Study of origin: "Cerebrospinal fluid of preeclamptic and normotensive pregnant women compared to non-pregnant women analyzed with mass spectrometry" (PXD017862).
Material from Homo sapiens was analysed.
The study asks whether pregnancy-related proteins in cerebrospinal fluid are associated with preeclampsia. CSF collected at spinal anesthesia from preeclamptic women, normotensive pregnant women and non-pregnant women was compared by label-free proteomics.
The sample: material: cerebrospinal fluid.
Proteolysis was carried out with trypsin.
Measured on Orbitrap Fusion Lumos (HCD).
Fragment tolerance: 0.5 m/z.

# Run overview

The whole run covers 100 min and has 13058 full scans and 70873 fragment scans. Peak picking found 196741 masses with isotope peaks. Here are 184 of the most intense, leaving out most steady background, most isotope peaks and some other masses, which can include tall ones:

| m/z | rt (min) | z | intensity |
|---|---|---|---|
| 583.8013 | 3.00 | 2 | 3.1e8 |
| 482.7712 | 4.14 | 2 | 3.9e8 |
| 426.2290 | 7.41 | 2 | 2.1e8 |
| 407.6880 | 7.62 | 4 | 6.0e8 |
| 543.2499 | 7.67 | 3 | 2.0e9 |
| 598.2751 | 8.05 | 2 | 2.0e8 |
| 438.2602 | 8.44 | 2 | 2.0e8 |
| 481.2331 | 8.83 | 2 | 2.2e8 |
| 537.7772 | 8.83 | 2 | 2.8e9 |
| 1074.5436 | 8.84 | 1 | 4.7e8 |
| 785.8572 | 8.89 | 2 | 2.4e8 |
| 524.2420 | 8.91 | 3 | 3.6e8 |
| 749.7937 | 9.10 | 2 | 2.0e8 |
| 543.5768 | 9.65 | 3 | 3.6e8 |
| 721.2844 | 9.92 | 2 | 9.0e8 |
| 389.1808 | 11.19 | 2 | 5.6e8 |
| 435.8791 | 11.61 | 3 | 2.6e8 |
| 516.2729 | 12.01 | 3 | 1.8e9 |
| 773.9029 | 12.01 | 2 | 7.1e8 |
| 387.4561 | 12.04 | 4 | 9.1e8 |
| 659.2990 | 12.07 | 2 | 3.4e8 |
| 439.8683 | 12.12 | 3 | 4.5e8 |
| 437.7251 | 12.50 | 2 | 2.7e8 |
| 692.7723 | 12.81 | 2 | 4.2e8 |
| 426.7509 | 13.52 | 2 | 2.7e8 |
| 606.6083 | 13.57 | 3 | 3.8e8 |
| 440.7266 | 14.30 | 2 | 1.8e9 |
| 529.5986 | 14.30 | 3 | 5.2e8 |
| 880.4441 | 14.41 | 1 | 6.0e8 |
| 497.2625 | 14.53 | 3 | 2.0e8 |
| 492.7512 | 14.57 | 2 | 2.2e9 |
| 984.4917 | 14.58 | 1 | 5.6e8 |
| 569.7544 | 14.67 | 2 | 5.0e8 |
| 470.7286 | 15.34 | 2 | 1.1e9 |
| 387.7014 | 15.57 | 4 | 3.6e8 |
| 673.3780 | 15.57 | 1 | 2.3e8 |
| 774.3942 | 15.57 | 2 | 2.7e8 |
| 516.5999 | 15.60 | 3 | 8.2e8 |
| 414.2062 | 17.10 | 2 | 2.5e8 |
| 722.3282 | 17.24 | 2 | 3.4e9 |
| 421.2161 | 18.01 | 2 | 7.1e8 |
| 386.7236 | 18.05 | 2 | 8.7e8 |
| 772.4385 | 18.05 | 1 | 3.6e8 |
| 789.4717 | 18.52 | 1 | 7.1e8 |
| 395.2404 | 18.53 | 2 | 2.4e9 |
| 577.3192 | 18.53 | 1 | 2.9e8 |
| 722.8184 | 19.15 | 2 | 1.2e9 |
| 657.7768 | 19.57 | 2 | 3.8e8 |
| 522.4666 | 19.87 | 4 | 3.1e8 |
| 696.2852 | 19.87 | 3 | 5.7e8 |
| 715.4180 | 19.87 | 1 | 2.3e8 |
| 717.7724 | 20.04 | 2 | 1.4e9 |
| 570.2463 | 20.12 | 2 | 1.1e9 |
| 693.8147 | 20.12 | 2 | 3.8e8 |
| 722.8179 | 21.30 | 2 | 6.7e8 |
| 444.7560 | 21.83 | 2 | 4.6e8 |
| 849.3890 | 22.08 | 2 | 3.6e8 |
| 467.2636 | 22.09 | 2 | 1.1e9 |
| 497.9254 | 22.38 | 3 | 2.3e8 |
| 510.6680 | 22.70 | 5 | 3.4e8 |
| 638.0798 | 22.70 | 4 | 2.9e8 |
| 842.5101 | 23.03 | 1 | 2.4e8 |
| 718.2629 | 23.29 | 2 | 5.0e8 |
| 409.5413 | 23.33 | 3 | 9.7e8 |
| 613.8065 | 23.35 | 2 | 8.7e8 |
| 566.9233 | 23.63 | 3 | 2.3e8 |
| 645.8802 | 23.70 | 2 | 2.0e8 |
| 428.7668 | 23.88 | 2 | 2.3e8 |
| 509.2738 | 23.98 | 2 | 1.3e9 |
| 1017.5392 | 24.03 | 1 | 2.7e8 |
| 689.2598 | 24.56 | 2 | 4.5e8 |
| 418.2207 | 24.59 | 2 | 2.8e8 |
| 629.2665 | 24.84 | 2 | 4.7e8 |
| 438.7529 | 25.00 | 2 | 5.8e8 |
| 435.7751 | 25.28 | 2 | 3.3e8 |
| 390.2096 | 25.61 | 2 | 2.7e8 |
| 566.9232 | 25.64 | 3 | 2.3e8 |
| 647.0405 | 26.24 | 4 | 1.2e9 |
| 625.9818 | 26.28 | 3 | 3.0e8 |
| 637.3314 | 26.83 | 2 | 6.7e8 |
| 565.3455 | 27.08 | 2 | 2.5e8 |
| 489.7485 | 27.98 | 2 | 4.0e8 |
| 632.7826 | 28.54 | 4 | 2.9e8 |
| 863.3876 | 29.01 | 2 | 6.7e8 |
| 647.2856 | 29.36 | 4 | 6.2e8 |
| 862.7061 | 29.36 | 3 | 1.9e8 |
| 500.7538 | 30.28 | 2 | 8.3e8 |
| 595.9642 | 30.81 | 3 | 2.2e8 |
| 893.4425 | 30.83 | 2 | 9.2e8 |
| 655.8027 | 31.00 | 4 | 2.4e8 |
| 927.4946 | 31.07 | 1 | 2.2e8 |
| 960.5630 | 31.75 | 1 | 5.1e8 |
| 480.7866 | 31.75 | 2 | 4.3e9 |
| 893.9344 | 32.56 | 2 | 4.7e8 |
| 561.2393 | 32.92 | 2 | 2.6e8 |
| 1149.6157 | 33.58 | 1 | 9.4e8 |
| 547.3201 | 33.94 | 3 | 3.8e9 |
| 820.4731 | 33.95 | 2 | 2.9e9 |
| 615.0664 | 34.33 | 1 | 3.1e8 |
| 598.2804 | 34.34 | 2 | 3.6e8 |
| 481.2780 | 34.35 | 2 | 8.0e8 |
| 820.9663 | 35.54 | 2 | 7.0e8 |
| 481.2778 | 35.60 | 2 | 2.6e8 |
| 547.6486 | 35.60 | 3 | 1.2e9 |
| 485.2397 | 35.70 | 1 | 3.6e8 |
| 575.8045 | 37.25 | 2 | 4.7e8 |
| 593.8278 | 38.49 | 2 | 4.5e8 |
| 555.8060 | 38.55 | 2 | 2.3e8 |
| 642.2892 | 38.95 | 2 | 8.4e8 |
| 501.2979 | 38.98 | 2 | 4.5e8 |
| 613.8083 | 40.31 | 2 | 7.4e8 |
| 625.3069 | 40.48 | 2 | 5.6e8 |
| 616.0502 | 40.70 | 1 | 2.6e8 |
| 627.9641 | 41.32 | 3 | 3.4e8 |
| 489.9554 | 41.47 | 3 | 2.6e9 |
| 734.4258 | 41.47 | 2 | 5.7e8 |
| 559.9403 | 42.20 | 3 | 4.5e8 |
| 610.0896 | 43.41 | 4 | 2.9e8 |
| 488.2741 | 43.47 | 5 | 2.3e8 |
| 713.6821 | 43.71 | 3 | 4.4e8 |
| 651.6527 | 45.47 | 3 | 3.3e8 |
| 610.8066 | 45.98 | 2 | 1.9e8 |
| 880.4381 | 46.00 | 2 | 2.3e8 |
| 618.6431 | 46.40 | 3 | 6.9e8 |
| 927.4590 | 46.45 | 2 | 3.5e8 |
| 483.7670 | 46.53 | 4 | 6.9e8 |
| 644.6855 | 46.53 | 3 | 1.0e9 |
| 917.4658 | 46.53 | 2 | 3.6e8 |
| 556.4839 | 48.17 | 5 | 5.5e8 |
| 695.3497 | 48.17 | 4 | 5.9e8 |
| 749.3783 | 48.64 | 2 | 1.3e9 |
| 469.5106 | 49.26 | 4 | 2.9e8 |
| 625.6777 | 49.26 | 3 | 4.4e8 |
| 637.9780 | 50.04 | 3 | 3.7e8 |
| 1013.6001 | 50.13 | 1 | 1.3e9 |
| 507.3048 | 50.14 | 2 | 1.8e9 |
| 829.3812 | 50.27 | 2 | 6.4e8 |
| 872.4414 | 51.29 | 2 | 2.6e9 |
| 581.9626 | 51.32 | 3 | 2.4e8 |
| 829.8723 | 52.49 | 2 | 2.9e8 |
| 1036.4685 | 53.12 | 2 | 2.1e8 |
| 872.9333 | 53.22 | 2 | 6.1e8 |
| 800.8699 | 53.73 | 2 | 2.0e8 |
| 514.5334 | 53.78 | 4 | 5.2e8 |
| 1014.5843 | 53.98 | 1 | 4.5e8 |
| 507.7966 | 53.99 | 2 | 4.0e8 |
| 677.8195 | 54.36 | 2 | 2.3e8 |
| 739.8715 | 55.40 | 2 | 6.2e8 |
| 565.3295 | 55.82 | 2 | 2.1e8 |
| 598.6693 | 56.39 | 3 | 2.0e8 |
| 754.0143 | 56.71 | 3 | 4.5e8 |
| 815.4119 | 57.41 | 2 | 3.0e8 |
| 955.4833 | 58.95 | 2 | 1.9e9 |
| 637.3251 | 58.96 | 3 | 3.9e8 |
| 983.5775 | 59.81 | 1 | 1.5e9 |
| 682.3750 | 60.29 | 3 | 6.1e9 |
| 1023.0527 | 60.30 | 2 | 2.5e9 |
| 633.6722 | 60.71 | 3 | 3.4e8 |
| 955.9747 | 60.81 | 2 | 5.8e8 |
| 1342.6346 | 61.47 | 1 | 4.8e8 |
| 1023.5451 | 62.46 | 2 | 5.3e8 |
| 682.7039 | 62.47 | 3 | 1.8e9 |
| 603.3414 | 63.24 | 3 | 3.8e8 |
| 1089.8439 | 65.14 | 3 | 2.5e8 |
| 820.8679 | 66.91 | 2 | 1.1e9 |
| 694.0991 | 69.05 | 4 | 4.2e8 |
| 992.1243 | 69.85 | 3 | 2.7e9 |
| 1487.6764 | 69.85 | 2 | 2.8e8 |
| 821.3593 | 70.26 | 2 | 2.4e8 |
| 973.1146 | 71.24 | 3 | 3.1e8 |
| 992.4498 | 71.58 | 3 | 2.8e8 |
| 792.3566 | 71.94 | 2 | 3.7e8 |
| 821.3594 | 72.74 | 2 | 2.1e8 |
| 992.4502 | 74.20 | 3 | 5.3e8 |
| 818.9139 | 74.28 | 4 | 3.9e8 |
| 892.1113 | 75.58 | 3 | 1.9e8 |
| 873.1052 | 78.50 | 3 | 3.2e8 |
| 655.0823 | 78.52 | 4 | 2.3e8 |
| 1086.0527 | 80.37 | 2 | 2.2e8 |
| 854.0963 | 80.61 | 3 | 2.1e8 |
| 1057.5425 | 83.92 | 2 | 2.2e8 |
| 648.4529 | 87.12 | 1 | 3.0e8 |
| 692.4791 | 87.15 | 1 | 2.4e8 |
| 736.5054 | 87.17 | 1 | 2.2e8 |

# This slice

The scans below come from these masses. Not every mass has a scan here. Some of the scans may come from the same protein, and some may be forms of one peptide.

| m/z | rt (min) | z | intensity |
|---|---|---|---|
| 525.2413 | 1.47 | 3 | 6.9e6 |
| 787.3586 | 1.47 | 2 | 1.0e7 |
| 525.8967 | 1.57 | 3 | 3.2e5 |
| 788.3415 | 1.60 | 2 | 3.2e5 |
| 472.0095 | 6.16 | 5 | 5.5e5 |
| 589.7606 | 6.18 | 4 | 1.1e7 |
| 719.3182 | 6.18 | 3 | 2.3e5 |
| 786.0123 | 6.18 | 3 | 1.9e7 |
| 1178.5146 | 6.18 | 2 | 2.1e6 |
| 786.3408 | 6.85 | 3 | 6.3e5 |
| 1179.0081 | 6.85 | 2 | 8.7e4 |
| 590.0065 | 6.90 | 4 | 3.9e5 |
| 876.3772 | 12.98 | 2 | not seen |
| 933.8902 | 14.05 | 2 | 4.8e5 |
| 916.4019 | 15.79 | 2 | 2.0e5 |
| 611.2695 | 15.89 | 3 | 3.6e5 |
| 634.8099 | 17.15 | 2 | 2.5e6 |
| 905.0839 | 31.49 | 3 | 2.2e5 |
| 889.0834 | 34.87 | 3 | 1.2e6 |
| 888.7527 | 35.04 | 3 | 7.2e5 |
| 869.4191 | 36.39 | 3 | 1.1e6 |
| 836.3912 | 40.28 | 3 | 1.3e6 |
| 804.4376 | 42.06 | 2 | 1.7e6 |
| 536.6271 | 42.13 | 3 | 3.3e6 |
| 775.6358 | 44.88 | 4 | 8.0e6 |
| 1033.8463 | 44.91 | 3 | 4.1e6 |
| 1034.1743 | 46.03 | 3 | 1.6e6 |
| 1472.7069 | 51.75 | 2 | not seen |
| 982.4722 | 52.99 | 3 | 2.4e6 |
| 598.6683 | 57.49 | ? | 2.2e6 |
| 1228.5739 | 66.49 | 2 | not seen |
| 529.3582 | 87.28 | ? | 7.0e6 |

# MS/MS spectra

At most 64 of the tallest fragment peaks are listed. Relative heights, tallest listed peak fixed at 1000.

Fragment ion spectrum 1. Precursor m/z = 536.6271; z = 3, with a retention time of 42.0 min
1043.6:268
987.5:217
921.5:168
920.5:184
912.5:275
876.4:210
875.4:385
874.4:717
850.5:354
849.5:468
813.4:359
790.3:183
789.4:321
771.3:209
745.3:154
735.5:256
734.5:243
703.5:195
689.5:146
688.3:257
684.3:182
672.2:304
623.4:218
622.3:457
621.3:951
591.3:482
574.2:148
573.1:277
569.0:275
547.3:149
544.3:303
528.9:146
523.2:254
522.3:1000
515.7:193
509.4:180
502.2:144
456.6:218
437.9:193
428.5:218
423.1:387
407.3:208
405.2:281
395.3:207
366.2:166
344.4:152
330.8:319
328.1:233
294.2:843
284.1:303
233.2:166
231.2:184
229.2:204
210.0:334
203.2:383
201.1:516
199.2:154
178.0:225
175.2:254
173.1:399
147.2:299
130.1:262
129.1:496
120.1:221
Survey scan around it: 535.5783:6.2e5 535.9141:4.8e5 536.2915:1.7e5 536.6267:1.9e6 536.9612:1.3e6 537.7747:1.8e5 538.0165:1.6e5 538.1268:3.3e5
Marked peaks:
F immonium	120.1
y1-H2O	129.1
y1	147.2
y2	294.2
y3-H2O	405.2
y3	423.1
b8(2+)	437.9
y9(2+)	509.4
y4	522.3
y4 isotope	523.2
b10(2+)	544.3
b5	591.3
y5	621.3
y5 isotope	622.3
b6	688.3
b6 isotope	689.5
y12(2+)	703.5
y6	734.5
y7	849.5
b8	874.4
b8 isotope	875.4
y8	920.5
b9	987.5
First choice: TTKPYPADIVVQ[+0.9840]FK
Match probability: 0.99
Alternatives: nothing close
Source protein: Contactin-1 (CNTN1, Q12860)

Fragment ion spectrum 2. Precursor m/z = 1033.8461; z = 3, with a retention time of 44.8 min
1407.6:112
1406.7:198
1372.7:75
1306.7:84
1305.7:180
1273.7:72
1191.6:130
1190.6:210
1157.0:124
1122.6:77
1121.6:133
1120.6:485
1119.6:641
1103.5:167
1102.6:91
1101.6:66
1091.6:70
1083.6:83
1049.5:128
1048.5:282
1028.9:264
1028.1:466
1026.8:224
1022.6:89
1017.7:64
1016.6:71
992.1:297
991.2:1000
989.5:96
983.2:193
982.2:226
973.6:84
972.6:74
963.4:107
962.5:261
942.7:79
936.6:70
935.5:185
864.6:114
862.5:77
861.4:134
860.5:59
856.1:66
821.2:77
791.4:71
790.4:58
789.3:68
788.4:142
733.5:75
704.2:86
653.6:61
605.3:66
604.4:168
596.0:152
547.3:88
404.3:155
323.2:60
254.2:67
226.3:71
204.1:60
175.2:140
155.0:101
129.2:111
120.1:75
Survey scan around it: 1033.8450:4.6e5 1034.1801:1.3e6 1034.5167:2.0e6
Marked peaks:
F immonium	120.1
y1	175.2
y3	404.3
y10(2+)	596.0
y5	604.4
y5 isotope	605.3
y11(2+)	653.6
y6	733.5
b7	788.4
b7 isotope	789.3
y14(2+)	821.2
y7	861.4
y7 isotope	862.5
y15(2+)	864.6
b8	935.5
b8 isotope	936.6
y17(2+)	942.7
y8-NH3	972.6
y18-H2O(2+)	982.2
y8	989.5
y18(2+)	991.2
y19(2+)	1026.8
p-H2O(3+)	1028.1
b9	1048.5
b9 isotope	1049.5
a10	1091.6
b10-H2O	1101.6
b10-NH3	1102.6
y9	1103.5
b10	1119.6
b10 isotope	1120.6
y21(2+)	1157.0
y10	1190.6
y10 isotope	1191.6
b12	1273.7
y11	1305.7
y11 isotope	1306.7
b13	1372.7
y12	1406.7
y12 isotope	1407.6
First choice: KLSENTDFLAPGVSSFTDSNQQESITKR
Match probability: 0.99
Alternatives: nothing close
Source protein: SPARC-like protein 1 (SPARCL1, Q14515)

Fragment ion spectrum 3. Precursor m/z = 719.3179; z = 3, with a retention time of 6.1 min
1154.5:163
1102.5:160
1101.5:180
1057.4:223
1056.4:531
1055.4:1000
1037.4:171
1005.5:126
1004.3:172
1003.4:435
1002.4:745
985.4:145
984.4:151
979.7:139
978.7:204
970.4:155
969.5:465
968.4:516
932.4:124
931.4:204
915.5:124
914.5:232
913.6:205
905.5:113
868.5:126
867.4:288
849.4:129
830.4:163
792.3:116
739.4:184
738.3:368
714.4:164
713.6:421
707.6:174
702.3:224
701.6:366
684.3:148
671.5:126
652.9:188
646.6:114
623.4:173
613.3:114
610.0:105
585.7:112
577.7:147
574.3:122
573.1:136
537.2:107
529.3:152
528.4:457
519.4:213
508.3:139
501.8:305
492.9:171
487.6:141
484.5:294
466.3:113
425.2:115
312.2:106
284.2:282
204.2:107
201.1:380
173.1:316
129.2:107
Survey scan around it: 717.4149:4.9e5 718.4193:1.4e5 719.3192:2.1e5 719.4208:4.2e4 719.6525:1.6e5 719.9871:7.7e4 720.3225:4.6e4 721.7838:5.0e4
Marked peaks:
a2	173.1
b2	201.1
y2	284.2
y5(2+) or b3-H2O	312.2
b8(2+)	466.3
b9-H2O(2+)	492.9
b9(2+)	501.8
y4	508.3
y9(2+)	528.4
b5	573.1
y10(2+)	577.7
y11(2+)	613.3
y5	623.4
y17(3+)	652.9
b6-NH3	684.3
p-H2O(3+)	713.6
y6	738.3
y6 isotope	739.4
y14(2+)	792.3
b7	830.4
y7-H2O	849.4
y7	867.4
b8	931.4
b8 isotope	932.4
y8	968.4
y17(2+)	978.7
b9-H2O	984.4
b9	1002.4
b9 isotope	1003.4
y9-H2O	1037.4
y9	1055.4
y9 isotope	1056.4
b10	1101.5
y10	1154.5
First choice: AEENEKETAVSTEDDSHHK
Match probability: 0.99
Alternatives: nothing close
Source protein: SPARC-like protein 1 (SPARCL1, Q14515)

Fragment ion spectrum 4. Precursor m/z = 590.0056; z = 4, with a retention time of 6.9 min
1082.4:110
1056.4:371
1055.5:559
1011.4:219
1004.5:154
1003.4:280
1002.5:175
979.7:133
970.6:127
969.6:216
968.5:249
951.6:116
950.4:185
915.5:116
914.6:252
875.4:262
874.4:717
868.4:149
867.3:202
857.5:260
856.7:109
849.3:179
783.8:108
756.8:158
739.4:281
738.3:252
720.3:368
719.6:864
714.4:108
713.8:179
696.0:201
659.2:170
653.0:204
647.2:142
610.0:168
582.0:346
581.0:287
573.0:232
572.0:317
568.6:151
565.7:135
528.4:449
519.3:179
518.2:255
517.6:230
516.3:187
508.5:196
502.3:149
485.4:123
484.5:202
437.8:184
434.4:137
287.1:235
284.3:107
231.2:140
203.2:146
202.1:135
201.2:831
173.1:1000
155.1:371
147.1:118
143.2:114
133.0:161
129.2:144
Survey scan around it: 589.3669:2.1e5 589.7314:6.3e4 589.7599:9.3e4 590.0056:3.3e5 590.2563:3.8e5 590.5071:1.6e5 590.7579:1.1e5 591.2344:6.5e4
Compared with scan 3, the neutral mass is about 201.06 Da heavier. The peaks in common include that scan's b2, y2, y4, y6, y7, y8, y9 and y9(2+).
Marked peaks:
y1-H2O	129.2
y1	147.1
a2	173.1
b2	201.2
y2	284.3
y7(2+)	434.4
y4	508.5
b9(2+)	516.3
y9(2+)	528.4
y15(3+)	572.0
y19(3+) or y13-H2O(2+)	719.6
y6	738.3
y7-H2O	849.3
y7	867.3
y16(2+)	914.6
y8-H2O	950.4
y8-H2O isotope	951.6
y8	968.5
y9	1055.5
y9 isotope	1056.4
First choice: AEAEEN[+0.9840]EKETAVSTEDDSHHK
Match probability: 0.80
Alternatives: nothing close
Source protein: SPARC-like protein 1 (SPARCL1, Q14515), if the peptide is right

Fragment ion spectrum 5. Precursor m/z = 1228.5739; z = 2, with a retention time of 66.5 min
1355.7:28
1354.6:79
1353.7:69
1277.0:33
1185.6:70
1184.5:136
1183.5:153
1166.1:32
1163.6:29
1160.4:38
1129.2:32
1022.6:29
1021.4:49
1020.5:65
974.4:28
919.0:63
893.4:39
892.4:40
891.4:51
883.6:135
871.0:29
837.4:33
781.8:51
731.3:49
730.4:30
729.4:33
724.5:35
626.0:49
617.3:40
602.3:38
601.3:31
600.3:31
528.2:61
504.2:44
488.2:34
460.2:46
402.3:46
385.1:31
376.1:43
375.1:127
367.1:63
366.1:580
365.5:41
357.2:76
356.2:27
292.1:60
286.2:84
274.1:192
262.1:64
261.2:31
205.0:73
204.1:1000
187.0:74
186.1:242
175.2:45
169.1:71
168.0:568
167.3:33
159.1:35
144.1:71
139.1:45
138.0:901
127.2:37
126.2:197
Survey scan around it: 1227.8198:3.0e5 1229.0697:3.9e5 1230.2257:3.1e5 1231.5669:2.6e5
Marked peaks:
y1	175.2
b2	261.2
b3-H2O	357.2
b3	375.1
b3 isotope	376.1
y3-NH3	385.1
y3	402.3
a4	460.2
b4	488.2
b5-NH3	600.3
y5	602.3
b5	617.3
y6	731.3
y7	891.4
b8	974.4
y8	1020.5
y8 isotope	1021.4
b10	1160.4
y9	1183.5
y9 isotope	1184.5
y11	1353.7
First choice: IFNIQ[+0.9840]LEDEGIYEC[+57.0215]EAENIR
Match probability: 0.85
Alternatives: nothing close
Source protein: Contactin-1 (CNTN1, Q12860)

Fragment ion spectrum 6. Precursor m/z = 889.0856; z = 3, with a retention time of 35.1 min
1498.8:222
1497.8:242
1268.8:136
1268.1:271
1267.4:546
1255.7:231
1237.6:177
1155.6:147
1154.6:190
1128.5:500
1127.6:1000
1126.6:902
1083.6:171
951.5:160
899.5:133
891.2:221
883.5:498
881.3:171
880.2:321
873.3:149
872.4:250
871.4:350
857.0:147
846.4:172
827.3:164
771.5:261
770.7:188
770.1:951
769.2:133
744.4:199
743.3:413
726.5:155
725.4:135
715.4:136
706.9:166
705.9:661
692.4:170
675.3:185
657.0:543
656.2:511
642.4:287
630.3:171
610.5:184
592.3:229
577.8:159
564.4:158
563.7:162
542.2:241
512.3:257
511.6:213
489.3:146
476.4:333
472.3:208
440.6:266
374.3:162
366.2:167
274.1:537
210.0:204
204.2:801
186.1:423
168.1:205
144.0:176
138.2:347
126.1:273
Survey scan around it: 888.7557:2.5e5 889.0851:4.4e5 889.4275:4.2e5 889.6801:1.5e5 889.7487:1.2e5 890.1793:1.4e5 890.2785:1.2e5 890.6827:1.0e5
Marked peaks:
b8(2+)	440.6
b9(2+)	476.4
b10(2+)	511.6
y5	542.2
y11(2+)	563.7
b6	630.3
b12(2+)	656.2
y6	657.0
b13(2+)	705.9
b7	743.3
b7 isotope	744.4
y7 or b14(2+)	770.1
y8	871.4
y8 isotope	872.4
b8	880.2
b8 isotope	881.3
b9	951.5
y11	1126.6
First choice: RDDDGALHAAC[+57.0215]Q[+0.9840]VQPSATLDAAQPR with an M+1 precursor
Match probability: 0.80
Alternatives: RDDDGALHAAC[+57.0215]QVQ[+0.9840]PSATLDAAQPR with an M+1 precursor (confidence 0.05)
Source protein: Extracellular superoxide dismutase [Cu-Zn] (SOD3, P08294)

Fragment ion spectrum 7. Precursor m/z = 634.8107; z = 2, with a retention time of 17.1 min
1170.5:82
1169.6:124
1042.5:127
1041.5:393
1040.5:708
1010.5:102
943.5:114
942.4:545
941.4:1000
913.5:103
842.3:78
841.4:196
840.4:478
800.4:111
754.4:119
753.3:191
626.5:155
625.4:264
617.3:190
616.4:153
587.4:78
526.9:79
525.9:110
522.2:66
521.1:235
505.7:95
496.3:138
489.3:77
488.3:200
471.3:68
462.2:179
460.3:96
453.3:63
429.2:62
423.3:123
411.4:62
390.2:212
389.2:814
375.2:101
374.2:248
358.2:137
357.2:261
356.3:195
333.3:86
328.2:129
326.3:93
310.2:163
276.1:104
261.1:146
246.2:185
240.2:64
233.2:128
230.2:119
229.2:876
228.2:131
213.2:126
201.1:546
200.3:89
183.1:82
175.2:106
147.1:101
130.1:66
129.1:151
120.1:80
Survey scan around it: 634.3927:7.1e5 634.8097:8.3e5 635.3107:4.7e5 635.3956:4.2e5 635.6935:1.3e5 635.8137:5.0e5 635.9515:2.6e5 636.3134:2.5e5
Marked peaks:
y1	175.2
a2	201.1
y2-H2O	228.2
b2	229.2
y2	246.2
b3-H2O	310.2
b3	328.2
b4-H2O	411.4
b4	429.2
y8(2+)	471.3
y4	496.3
a6	616.4
y5	625.4
y6	753.3
y6 isotope	754.4
y7	840.4
y7 isotope	841.4
y8	941.4
y8 isotope	942.4
y9	1040.5
y9 isotope	1041.5
y10	1169.6
y10 isotope	1170.5
First choice: VQ[+0.9840]VTSQEYSAR
Match probability: 0.99
Alternatives: nothing close
Source protein: Contactin-1 (CNTN1, Q12860)

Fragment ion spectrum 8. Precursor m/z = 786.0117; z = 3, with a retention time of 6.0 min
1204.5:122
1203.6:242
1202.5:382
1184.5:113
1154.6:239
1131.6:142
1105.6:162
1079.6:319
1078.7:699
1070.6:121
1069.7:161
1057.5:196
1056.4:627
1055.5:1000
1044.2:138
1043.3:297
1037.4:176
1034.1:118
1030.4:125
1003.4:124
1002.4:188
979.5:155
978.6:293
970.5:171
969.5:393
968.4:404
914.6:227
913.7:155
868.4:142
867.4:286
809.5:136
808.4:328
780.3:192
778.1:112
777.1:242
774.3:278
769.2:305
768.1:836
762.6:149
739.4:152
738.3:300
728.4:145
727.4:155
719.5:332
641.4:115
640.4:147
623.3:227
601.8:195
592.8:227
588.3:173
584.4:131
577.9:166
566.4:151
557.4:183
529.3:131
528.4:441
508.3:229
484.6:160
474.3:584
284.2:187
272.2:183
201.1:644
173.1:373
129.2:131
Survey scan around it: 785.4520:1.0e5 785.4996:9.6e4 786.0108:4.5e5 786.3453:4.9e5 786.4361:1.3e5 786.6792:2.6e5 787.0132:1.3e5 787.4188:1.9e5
Compared with scan 3, this peptide measures about 200.08 Da heavier. The two peak together, so the shorter may have broken off the longer in the ion source. Shared peaks include scan 3's y6, y7, y8, y9, y9(2+), y10, y10(2+) and y17(2+). Shifted by that mass, divided by the ion's charge: scan 3's b7 to 1030.4 (b9 here), b8 to 1131.6 (b10 here), b8(2+) to 566.4 (b10(2+) here), b9 to 1202.5 (b11 here), b9(2+) to 601.8 (b11(2+) here).
Marked peaks:
a2	173.1
b2	201.1
b3	272.2
y2	284.2
y4	508.3
y9(2+)	528.4
b10-H2O(2+)	557.4
b10(2+)	566.4
y10(2+)	577.9
b11-H2O(2+)	592.8
b11(2+)	601.8
y5	623.3
y19(3+) or y13-H2O(2+)	719.5
y6	738.3
y6 isotope	739.4
y20(3+)	762.6
p-H2O(3+)	780.3
y7	867.4
y7 isotope	868.4
y8	968.4
y17(2+)	978.6
a9	1002.4
b9	1030.4
y18-H2O(2+)	1034.1
b19(2+) or y9-H2O	1037.4
y18(2+)	1043.3
y9	1055.5
y9 isotope	1056.4
y19(2+)	1078.7
b20(2+)	1105.6
b10	1131.6
y10	1154.6
b11-H2O	1184.5
b11	1202.5
b11 isotope	1203.6
First choice: AEAEENEKETAVSTEDDSHHK
Match probability: 0.99
Alternatives: nothing close
Source protein: SPARC-like protein 1 (SPARCL1, Q14515)

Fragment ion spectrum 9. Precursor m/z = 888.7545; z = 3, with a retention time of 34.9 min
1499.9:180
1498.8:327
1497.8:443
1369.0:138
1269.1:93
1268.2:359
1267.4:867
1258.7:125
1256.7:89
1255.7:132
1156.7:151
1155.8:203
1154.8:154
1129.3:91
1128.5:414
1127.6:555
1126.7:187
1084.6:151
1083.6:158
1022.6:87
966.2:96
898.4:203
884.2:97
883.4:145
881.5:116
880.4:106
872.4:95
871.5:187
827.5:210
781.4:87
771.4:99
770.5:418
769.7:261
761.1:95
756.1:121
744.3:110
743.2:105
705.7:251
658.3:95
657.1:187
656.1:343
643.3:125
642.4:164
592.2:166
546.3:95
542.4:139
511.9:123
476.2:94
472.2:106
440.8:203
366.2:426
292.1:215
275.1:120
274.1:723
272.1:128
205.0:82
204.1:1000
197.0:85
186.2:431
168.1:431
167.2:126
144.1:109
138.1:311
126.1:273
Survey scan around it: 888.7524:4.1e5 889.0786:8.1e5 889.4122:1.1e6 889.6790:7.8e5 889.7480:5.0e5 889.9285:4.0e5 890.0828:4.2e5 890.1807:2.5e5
Marked peaks:
y2 or b2	272.1
b8(2+)	440.8
b10(2+)	511.9
y5	542.4
b15(3+)	546.3
b12(2+)	656.1
b13(2+)	705.7
b7	743.2
b22(3+)	756.1
b14-H2O(2+)	761.1
b14(2+)	769.7
y7	770.5
y7 isotope	771.4
y8	871.5
y8 isotope	872.4
b8	880.4
b10	1022.6
y11	1126.7
y12	1255.7
y12 isotope	1256.7
First choice: RDDDGALHAAC[+57.0215]QVQ[+0.9840]PSATLDAAQPR
Match probability: 0.40
Alternatives: RDDDGALHAAC[+57.0215]Q[+0.9840]VQPSATLDAAQPR (confidence 0.35); RDDDGALHAAC[+57.0215]QVQPSATLDAAQ[+0.9840]PR (confidence 0.10); RDDDGALHAAC[+57.0215]QVQPSATLDAAQPR with an M+1 precursor (confidence 0.05)
Source protein: Extracellular superoxide dismutase [Cu-Zn] (SOD3, P08294)

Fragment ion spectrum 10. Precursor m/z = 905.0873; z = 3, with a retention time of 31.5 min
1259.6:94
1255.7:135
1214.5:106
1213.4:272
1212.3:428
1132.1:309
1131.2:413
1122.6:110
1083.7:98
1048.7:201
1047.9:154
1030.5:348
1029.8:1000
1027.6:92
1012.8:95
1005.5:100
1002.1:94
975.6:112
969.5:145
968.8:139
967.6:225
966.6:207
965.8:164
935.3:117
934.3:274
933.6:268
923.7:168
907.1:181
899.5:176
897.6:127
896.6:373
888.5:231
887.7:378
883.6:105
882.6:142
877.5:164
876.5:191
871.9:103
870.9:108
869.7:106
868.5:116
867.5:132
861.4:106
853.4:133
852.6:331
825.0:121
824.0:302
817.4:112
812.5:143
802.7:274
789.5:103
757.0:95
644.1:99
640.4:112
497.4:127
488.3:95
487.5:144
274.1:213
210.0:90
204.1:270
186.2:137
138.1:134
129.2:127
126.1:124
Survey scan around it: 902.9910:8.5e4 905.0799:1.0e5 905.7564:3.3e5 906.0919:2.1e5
Marked peaks: none made
First choice: none found

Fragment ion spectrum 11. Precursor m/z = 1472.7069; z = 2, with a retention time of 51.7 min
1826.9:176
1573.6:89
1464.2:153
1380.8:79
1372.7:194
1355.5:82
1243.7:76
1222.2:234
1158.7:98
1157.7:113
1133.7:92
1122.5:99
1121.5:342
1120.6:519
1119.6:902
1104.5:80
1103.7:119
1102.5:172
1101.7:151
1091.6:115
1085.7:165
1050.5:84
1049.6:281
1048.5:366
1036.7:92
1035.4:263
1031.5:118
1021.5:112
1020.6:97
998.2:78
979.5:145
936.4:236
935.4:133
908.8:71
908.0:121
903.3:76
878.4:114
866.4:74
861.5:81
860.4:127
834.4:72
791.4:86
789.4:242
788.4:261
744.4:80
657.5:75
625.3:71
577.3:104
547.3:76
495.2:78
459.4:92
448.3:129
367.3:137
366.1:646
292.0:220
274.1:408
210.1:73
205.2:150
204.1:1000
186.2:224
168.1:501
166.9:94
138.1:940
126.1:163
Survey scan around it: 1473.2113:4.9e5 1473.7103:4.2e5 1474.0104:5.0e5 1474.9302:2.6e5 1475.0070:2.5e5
Compared with scan 2, this peptide measures about 155.12 Da lighter. Recurring here: that scan's b7, b8, b9, b10 and b13. Shifted by that mass: that scan's y8 to 834.4 (y7 here), y10 to 1035.4 (y9 here).
Marked peaks:
y4	448.3
y5	577.3
b7	788.4
y7	834.4
b8	935.4
a9	1020.6
b9-NH3	1031.5
y9	1035.4
b9	1048.5
b9 isotope	1049.6
a10	1091.6
b10-H2O	1101.7
b10-NH3	1102.5
b10	1119.6
b10 isotope	1120.6
b13	1372.7
y12-H2O	1380.8
First choice: KLSENTDFLAPGVSSFTDSNQ[+0.9840]QESITK
Match probability: 0.60
Alternatives: KLSENTDFLAPGVSSFTDSNQQ[+0.9840]ESITK (confidence 0.25)
Too few site-determining ions to place the modification firmly.
Source protein: SPARC-like protein 1 (SPARCL1, Q14515)

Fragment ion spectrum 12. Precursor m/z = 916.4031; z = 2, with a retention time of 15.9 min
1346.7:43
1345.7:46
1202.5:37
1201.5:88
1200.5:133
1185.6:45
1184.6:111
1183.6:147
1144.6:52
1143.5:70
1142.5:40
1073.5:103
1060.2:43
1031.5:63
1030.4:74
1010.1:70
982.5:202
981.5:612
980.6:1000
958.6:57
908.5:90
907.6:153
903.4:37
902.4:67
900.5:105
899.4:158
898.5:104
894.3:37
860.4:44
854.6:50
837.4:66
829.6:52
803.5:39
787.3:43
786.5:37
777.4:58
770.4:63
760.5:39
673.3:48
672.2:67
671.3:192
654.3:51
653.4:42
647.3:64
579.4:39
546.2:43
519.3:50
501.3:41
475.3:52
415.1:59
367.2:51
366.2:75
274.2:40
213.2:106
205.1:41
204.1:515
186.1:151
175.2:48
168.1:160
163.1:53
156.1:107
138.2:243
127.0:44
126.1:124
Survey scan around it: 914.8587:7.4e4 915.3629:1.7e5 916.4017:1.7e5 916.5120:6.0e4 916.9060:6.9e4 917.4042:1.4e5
Marked peaks:
y1-H2O	138.2
y1	156.1
b2	175.2
y2	213.2
y4	415.1
b5-H2O	501.3
b5	519.3
b7-H2O	671.3
y7	787.3
y8	902.4
y8 isotope	903.4
p-H2O(2+)	907.6
y9	1030.4
y10	1143.5
y10 isotope	1144.6
y11-NH3	1183.6
y11-NH3 isotope	1184.6
y11	1200.5
y11 isotope	1201.5
First choice: SSSQELGLKDQEDSDGH
Match probability: 0.99
Alternatives: nothing close
Source protein: SPARC-like protein 1 (SPARCL1, Q14515)

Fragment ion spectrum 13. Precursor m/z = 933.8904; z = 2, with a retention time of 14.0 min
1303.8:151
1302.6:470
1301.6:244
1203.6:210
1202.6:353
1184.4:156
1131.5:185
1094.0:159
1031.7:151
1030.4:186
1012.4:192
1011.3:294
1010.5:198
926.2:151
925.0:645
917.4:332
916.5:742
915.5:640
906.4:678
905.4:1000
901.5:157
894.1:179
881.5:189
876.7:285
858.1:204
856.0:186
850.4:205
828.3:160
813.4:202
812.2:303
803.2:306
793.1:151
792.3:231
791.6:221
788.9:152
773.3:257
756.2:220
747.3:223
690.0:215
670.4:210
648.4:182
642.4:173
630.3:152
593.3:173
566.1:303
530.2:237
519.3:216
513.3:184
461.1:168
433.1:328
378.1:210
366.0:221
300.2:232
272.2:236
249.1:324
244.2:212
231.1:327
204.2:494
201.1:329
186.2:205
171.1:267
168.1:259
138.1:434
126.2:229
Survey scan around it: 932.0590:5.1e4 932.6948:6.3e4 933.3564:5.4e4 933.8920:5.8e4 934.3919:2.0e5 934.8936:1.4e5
Relative to scan 8, this peptide measures about 489.25 Da lighter. The peaks in common include scan 8's b2, b3, b9, b10 and b11. Shifted by that mass: scan 8's y6 to 249.1 (y2 here), y7 to 378.1 (y3 here), y9 to 566.1 (y5 here).
Marked peaks:
b2	201.1
a3	244.2
y2	249.1
b3	272.2
y3	378.1
b5	530.2
y5	566.1
b7	773.3
b8	901.5
p-H2O(2+)	925.0
b9	1030.4
b10	1131.5
b11	1202.6
b11 isotope	1203.6
b12	1301.6
First choice: AEAEENEKETAVSTEDD
Match probability: 0.99
Alternatives: nothing close
Source protein: SPARC-like protein 1 (SPARCL1, Q14515)

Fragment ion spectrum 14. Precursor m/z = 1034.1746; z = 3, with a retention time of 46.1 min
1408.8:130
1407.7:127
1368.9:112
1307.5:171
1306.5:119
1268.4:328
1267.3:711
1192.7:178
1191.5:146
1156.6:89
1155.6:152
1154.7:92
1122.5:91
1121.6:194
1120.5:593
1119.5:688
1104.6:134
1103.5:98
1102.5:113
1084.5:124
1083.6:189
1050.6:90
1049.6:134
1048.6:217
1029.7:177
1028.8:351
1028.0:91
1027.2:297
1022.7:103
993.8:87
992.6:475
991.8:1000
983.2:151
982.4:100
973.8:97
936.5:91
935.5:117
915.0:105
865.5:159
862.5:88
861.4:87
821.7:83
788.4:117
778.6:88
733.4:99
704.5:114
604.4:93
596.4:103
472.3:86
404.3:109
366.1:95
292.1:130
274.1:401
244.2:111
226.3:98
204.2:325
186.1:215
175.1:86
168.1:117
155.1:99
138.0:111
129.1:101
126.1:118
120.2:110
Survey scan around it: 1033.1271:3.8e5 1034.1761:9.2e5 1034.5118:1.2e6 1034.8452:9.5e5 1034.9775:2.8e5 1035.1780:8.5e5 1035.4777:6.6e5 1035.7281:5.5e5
Against scan 2, the neutral mass is about 0.99 Da heavier. Recurring here: scan 2's b10, y1, y3, y5, y6, y7, y10(2+) and y19(2+).
Marked peaks:
F immonium	120.2
y1	175.1
y3	404.3
y10(2+)	596.4
y5	604.4
y12(2+)	704.5
y6	733.4
b7	788.4
y14(2+)	821.7
y7	861.4
b8	935.5
y18(2+) or y27(3+)	991.8
y19(2+)	1027.2
b9	1048.6
b9 isotope	1049.6
y20(2+)	1083.6
b10-NH3	1102.5
b10-NH3 isotope	1103.5
y9	1104.6
b10	1119.5
y10	1191.5
y11	1306.5
y12	1407.7
y12 isotope	1408.8
First choice: KLSENTDFLAPGVSSFTDSNQ[+0.9840]QESITKR
Match probability: 0.55
Alternatives: KLSENTDFLAPGVSSFTDSNQQ[+0.9840]ESITKR (confidence 0.30); KLSENTDFLAPGVSSFTDSN[+0.9840]QQESITKR (confidence 0.10)
Too few site-determining ions to place the modification firmly.
Source protein: SPARC-like protein 1 (SPARCL1, Q14515)

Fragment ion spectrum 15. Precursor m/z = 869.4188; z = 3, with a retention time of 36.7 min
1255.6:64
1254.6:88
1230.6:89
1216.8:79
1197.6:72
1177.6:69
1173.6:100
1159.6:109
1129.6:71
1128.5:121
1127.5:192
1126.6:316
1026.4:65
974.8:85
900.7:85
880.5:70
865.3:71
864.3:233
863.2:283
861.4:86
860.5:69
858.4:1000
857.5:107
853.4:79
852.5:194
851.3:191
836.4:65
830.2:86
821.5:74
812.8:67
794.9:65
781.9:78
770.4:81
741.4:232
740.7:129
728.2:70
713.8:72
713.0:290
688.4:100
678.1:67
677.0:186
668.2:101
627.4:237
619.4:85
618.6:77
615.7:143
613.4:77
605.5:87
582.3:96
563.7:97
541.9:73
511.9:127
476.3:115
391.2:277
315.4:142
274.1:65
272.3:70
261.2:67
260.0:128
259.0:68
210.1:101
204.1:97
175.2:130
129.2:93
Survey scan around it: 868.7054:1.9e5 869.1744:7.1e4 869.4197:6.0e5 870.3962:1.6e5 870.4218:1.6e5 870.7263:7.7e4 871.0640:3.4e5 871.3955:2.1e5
Marked peaks:
a1	129.2
y1	175.2
b9(2+)	476.3
b10(2+)	511.9
b11(2+) or y11(2+)	563.7
b12(2+)	627.4
b13(2+)	677.0
b21(3+)	713.0
y7	770.4
a8	852.5
b8	880.5
y11	1126.6
y11 isotope	1127.5
y12	1254.6
y12 isotope	1255.6
First choice: RDDDGALHAACQVQPSATLDAAQPR
Match probability: 0.99
Alternatives: nothing close
Source protein: Extracellular superoxide dismutase [Cu-Zn] (SOD3, P08294)

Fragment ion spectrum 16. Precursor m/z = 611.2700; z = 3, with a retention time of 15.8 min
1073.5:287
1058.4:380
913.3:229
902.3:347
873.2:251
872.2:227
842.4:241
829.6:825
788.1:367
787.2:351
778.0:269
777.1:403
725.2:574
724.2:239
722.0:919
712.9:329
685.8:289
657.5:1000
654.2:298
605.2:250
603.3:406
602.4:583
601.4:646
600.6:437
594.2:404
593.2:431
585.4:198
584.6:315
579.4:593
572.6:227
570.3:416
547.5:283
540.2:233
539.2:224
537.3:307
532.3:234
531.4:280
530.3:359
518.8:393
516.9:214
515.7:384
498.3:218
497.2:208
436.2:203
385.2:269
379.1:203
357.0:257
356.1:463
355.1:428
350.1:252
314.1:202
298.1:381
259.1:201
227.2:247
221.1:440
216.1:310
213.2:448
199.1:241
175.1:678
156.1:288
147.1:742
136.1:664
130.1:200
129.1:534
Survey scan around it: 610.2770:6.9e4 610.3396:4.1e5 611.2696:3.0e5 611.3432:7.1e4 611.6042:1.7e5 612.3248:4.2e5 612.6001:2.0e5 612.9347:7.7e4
Same neutral mass as scan 12, in a different charge state and at about the same time. The peaks in common include that scan's b2, y1, y2, y7 and y8.
Marked peaks:
a2	147.1
y1	156.1
b2	175.1
y2	213.2
y9(2+)	515.7
y5	530.3
y10(2+)	572.6
y11(2+)	600.6
y12(2+)	657.5
y13(2+)	722.0
y7	787.2
y15(2+)	829.6
y16(2+)	873.2
y8	902.3
First choice: SSSQELGLKDQEDSDGH
Match probability: 0.99
Alternatives: nothing close
Source protein: SPARC-like protein 1 (SPARCL1, Q14515)

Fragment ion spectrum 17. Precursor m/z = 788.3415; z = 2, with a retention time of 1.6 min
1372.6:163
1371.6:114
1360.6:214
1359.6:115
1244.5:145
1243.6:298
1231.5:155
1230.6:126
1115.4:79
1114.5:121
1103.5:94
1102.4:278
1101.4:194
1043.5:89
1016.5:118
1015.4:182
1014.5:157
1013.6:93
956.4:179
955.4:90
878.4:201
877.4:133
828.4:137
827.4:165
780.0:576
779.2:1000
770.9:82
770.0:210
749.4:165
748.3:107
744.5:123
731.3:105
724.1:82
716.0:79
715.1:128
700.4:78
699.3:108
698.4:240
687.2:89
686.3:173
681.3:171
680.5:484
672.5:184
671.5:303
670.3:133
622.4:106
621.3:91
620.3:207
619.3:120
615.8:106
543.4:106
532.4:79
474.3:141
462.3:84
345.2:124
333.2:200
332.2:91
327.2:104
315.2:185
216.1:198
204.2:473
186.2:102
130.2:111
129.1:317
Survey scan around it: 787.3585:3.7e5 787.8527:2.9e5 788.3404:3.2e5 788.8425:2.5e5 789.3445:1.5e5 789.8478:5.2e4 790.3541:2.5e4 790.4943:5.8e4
Marked peaks:
y1-H2O	129.1
y2-H2O	186.2
y2	204.2
b2	216.1
y3-H2O	315.2
b3-H2O	327.2
y3	333.2
b3	345.2
y4	462.3
b4	474.3
y6	620.3
y6 isotope	621.3
a6	670.3
b6-H2O or y12(2+)	680.5
b6	698.4
b6 isotope	699.3
y7-H2O	731.3
y7	749.4
p-H2O(2+)	779.2
b7	827.4
y8	878.4
b8	956.4
y9	1015.4
y9 isotope	1016.5
b9	1043.5
y10	1102.4
y10 isotope	1103.5
b10	1114.5
b10 isotope	1115.4
y11	1231.5
b11	1243.6
b11 isotope	1244.5
y12	1360.6
b12	1372.6
First choice: SKEESHEQ[+0.9840]SAEQ[+0.9840]GK
Match probability: 0.80
Alternatives: nothing close
Source protein: SPARC-like protein 1 (SPARCL1, Q14515), if the peptide is right

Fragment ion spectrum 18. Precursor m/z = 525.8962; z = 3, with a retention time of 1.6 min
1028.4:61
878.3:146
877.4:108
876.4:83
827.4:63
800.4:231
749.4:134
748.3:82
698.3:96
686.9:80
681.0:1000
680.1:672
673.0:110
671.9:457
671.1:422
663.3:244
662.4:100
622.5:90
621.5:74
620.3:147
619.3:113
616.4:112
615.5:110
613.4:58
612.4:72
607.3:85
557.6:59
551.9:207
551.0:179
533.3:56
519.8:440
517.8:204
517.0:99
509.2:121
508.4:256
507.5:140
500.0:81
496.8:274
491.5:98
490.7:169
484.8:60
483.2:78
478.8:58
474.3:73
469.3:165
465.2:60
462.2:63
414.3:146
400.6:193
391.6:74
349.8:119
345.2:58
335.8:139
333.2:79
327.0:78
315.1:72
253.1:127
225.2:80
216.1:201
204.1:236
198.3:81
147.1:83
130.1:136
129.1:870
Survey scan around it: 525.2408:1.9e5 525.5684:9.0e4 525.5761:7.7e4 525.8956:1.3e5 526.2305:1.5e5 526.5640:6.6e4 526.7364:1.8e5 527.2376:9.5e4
Marked peaks:
y1-H2O	129.1
y1	147.1
y2	204.1
b2	216.1
y3-H2O	315.1
y3	333.2
b3	345.2
b6(2+)	349.8
b7(2+)	414.3
y4	462.2
b4	474.3
b8(2+)	478.8
y9(2+)	508.4
p-H2O(3+)	519.8
y5	533.3
y10(2+)	551.9
y11-H2O(2+)	607.3
y11(2+)	616.4
y6	620.3
b11(2+)	622.5
y12-H2O(2+)	671.9
y12(2+)	681.0
b12(2+)	686.9
b6	698.3
y7	749.4
b7	827.4
y8	878.3
First choice: SKEESHEQ[+0.9840]SAEQ[+0.9840]GK
Match probability: 0.99
Alternatives: nothing close
Source protein: SPARC-like protein 1 (SPARCL1, Q14515)

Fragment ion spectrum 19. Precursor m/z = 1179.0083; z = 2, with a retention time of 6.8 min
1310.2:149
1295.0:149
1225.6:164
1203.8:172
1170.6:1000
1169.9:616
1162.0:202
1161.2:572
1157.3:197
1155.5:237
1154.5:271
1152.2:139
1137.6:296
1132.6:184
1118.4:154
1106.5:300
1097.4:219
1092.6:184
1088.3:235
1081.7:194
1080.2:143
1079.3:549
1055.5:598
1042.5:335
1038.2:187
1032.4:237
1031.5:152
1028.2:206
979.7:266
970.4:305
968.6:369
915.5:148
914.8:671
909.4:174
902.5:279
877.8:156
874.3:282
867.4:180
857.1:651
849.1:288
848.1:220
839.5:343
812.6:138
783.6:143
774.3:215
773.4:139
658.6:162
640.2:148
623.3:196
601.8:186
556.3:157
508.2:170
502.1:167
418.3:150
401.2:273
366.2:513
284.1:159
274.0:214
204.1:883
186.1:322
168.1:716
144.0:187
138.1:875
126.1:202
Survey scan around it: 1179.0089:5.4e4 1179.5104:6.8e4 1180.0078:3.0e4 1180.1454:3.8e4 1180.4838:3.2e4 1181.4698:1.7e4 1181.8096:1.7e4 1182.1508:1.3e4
Against scan 8, the neutral mass is about 0.99 Da heavier. The peaks in common include scan 8's y4, y5, y7, y8, y9 and y10.
Marked peaks:
b4	401.2
y4	508.2
y5	623.3
b7	774.3
y15(2+)	857.1
y7	867.4
b8	902.5
y16(2+)	914.8
y8	968.6
b9	1031.5
y9	1055.5
y19(2+)	1079.3
b10	1132.6
y10-NH3	1137.6
y10	1154.5
y10 isotope	1155.5
p-H2O(2+)	1169.9
y11	1225.6
First choice: AEAEEN[+0.9840]EKETAVSTEDDSHHK
Match probability: 0.90
Alternatives: nothing close
Source protein: SPARC-like protein 1 (SPARCL1, Q14515)

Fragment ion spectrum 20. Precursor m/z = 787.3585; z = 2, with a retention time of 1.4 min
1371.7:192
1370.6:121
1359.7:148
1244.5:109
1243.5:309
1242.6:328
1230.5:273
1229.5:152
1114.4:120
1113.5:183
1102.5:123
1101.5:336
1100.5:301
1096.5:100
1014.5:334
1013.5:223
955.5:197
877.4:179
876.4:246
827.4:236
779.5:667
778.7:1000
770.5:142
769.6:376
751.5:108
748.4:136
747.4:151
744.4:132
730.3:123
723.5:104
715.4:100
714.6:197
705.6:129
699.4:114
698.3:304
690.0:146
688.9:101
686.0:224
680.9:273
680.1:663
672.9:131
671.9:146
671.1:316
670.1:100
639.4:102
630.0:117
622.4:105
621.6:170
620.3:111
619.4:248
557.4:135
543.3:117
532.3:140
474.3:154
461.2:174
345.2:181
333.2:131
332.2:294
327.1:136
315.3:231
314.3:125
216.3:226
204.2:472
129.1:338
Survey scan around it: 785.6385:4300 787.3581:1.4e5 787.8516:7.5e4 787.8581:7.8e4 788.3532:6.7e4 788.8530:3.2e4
Compared with scan 18, the neutral mass is about 1.96 Da lighter. The peaks in common include that scan's b2, b3, b4, b6, b7 and y2.
Marked peaks:
y1-H2O	129.1
y2	204.2
b2	216.3
y3-H2O	314.3
b3-H2O	327.1
y3	332.2
b3	345.2
y4	461.2
b4	474.3
y5	532.3
b5-H2O	543.3
b10(2+)	557.4
y6	619.4
y6 isotope	620.3
y12(2+)	680.1
b12(2+)	686.0
b6	698.3
b6 isotope	699.4
y7	747.4
p-H2O(2+)	778.7
b7	827.4
y8	876.4
b8	955.5
y9	1013.5
b10-NH3	1096.5
y10	1100.5
b10	1113.5
b10 isotope	1114.4
y11	1229.5
b11	1242.6
b11 isotope	1243.5
b12	1370.6
First choice: SKEESHEQSAEQGK
Match probability: 0.99
Alternatives: nothing close
Source protein: SPARC-like protein 1 (SPARCL1, Q14515)

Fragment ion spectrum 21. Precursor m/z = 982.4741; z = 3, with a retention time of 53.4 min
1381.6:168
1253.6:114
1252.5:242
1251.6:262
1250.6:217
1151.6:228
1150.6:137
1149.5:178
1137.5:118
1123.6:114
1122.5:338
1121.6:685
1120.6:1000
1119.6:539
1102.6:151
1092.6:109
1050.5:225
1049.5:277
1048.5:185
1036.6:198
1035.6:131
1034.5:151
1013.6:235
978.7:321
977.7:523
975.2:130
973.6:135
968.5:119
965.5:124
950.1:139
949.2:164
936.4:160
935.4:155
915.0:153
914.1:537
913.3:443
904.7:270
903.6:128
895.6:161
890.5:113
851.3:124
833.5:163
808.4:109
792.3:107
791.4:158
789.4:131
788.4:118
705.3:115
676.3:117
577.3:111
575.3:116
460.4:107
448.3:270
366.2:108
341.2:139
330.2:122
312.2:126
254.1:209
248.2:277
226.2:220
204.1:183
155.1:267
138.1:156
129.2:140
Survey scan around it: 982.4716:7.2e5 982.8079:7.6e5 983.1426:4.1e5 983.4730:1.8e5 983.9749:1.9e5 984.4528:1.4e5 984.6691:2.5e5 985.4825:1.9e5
Marked peaks:
y2	248.2
b3-NH3	312.2
y4	448.3
y5	577.3
y6	705.3
b7	788.4
y7	833.5
y17(2+)	913.3
b8	935.4
y18(2+)	949.2
b9	1048.5
b10	1119.6
b21(2+)	1120.6
y11	1251.6
y11 isotope	1252.5
y12-NH3	1381.6
First choice: KLSENTDFLAPGVSSFTDSN[+0.9840]QQESITK with an M+1 precursor
Match probability: 0.50
Alternatives: KLSEN[+0.9840]TDFLAPGVSSFTDSNQQESITK with an M+1 precursor (confidence 0.35)
Source protein: SPARC-like protein 1 (SPARCL1, Q14515)

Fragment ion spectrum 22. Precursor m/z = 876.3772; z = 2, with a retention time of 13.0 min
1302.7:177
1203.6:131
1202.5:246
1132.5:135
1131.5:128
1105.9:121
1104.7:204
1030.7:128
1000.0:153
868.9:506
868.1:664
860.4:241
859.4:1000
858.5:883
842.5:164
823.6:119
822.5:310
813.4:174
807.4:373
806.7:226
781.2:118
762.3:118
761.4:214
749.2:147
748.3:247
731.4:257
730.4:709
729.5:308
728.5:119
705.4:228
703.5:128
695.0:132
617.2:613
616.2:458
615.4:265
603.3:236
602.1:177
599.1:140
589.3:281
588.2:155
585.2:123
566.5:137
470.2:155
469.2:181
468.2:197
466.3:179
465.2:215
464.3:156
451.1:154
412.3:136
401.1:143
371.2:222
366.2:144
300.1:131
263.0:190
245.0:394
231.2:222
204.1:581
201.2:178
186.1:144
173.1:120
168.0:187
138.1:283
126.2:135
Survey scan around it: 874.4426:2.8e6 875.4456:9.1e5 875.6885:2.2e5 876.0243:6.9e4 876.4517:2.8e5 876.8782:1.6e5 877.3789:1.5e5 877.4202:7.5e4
Against scan 13, the neutral mass is about 115.03 Da lighter. The peaks in common include that scan's b2, b10 and b11. Shifted by that mass: that scan's y3 to 263.0 (y2 here), y5 to 451.1 (y4 here).
Marked peaks:
a2	173.1
b2	201.2
y2	263.0
b4	401.1
y4	451.1
b10(2+)	566.5
a6	616.2
b13(2+)	695.0
b10	1131.5
b11	1202.5
b11 isotope	1203.6
First choice: AEAEENEKETAVSTED
Match probability: 0.99
Alternatives: nothing close
Source protein: SPARC-like protein 1 (SPARCL1, Q14515)

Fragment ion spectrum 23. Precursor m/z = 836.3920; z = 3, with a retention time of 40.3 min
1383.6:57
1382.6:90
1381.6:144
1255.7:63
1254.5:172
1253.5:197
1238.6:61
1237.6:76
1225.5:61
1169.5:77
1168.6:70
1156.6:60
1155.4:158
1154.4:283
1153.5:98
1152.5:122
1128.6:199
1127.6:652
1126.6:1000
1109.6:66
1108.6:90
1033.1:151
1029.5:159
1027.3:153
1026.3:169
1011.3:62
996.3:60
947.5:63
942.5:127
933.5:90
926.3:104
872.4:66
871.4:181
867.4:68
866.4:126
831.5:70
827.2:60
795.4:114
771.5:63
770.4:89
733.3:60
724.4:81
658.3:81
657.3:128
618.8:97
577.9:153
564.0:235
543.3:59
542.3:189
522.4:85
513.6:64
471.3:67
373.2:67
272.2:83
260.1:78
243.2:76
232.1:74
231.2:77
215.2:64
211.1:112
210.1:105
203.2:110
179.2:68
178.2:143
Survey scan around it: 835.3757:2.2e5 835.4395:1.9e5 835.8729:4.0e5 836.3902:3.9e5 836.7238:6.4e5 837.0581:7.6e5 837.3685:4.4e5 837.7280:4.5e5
Against scan 15, this peptide measures about 99.08 Da lighter. The peaks in common include that scan's y7 and y11. Shifted by that mass, divided by the ion's charge: scan 15's b12(2+) to 577.9 (b11(2+) here).
Marked peaks:
b2	231.2
y2	272.2
y4	471.3
b10(2+)	513.6
y5	542.3
y5 isotope	543.3
y11(2+)	564.0
b11(2+)	577.9
y6	657.3
y7	770.4
b9	866.4
b9 isotope	867.4
y8	871.4
y8 isotope	872.4
b18(2+)	926.3
y9	942.5
b10	1026.3
y10	1029.5
y11-H2O	1108.6
y11	1126.6
y11 isotope	1127.6
b11	1154.4
b11 isotope	1155.4
y12-NH3	1237.6
y12-NH3 isotope	1238.6
b12	1253.5
b13	1381.6
b13 isotope	1382.6
First choice: DDDGALHAAC[+57.0215]QVQPSATLDAAQPR
Match probability: 0.99
Alternatives: nothing close
Source protein: Extracellular superoxide dismutase [Cu-Zn] (SOD3, P08294)

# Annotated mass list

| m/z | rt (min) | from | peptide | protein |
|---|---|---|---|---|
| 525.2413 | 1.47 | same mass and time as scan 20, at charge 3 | SKEESHEQSAEQGK | SPARCL1 |
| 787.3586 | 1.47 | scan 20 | SKEESHEQSAEQGK | SPARCL1 |
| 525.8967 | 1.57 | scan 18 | SKEESHEQ[+0.9840]SAEQ[+0.9840]GK | SPARCL1 |
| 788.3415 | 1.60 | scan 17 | SKEESHEQ[+0.9840]SAEQ[+0.9840]GK (uncertain) | SPARCL1, if the peptide is right |
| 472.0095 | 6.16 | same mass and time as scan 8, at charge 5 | AEAEENEKETAVSTEDDSHHK | SPARCL1 |
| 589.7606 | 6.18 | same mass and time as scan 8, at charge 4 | AEAEENEKETAVSTEDDSHHK | SPARCL1 |
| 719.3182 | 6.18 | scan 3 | AEENEKETAVSTEDDSHHK | SPARCL1 |
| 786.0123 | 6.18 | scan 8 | AEAEENEKETAVSTEDDSHHK | SPARCL1 |
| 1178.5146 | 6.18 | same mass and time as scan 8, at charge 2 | AEAEENEKETAVSTEDDSHHK | SPARCL1 |
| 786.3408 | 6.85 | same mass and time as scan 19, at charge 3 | AEAEEN[+0.9840]EKETAVSTEDDSHHK | SPARCL1 |
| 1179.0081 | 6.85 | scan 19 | AEAEEN[+0.9840]EKETAVSTEDDSHHK | SPARCL1 |
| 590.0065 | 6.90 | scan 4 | AEAEEN[+0.9840]EKETAVSTEDDSHHK (uncertain) | SPARCL1, if the peptide is right |
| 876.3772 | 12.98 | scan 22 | AEAEENEKETAVSTED | SPARCL1 |
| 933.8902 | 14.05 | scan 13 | AEAEENEKETAVSTEDD | SPARCL1 |
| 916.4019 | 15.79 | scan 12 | SSSQELGLKDQEDSDGH | SPARCL1 |
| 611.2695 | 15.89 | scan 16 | SSSQELGLKDQEDSDGH | SPARCL1 |
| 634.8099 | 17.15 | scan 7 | VQ[+0.9840]VTSQEYSAR | CNTN1 |
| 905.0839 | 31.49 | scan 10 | unknown | - |
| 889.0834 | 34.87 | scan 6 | RDDDGALHAAC[+57.0215]Q[+0.9840]VQPSATLDAAQPR with an M+1 precursor (uncertain) | SOD3 |
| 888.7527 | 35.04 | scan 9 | RDDDGALHAAC[+57.0215]QVQ[+0.9840]PSATLDAAQPR (modification uncertain) | SOD3 |
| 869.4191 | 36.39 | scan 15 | RDDDGALHAACQVQPSATLDAAQPR | SOD3 |
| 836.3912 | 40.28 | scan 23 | DDDGALHAAC[+57.0215]QVQPSATLDAAQPR | SOD3 |
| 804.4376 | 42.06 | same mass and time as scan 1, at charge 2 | TTKPYPADIVVQ[+0.9840]FK | CNTN1 |
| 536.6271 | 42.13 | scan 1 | TTKPYPADIVVQ[+0.9840]FK | CNTN1 |
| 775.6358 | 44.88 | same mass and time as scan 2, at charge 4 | KLSENTDFLAPGVSSFTDSNQQESITKR | SPARCL1 |
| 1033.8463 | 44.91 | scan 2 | KLSENTDFLAPGVSSFTDSNQQESITKR | SPARCL1 |
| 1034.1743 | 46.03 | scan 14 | KLSENTDFLAPGVSSFTDSNQ[+0.9840]QESITKR (site uncertain) | SPARCL1 |
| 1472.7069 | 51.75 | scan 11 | KLSENTDFLAPGVSSFTDSNQ[+0.9840]QESITK (site uncertain) | SPARCL1 |
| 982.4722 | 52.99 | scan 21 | KLSENTDFLAPGVSSFTDSN[+0.9840]QQESITK with an M+1 precursor (uncertain) | SPARCL1 |
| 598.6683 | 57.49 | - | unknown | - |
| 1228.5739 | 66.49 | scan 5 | IFNIQ[+0.9840]LEDEGIYEC[+57.0215]EAENIR | CNTN1 |
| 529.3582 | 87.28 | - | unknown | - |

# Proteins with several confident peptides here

- Scans 1, 5 and 7: 3 peptides of Contactin-1 (CNTN1, Q12860). These scans cover residues 236-249, 297-316 and 857-867 of its 1018 residues.
- Scans 2, 3, 8, 11, 12, 13, 14, 16, 18, 19, 20, 21 and 22: 8 peptides of SPARC-like protein 1 (SPARCL1, Q14515). These scans cover residues 47-67, 76-106 and 133-160 of its 664 residues. Scans 4 and 17 may belong here too.
- Scans 6, 9, 15 and 23: 2 peptides of Extracellular superoxide dismutase [Cu-Zn] (SOD3, P08294). These scans cover residues 53-77 of its 240 residues.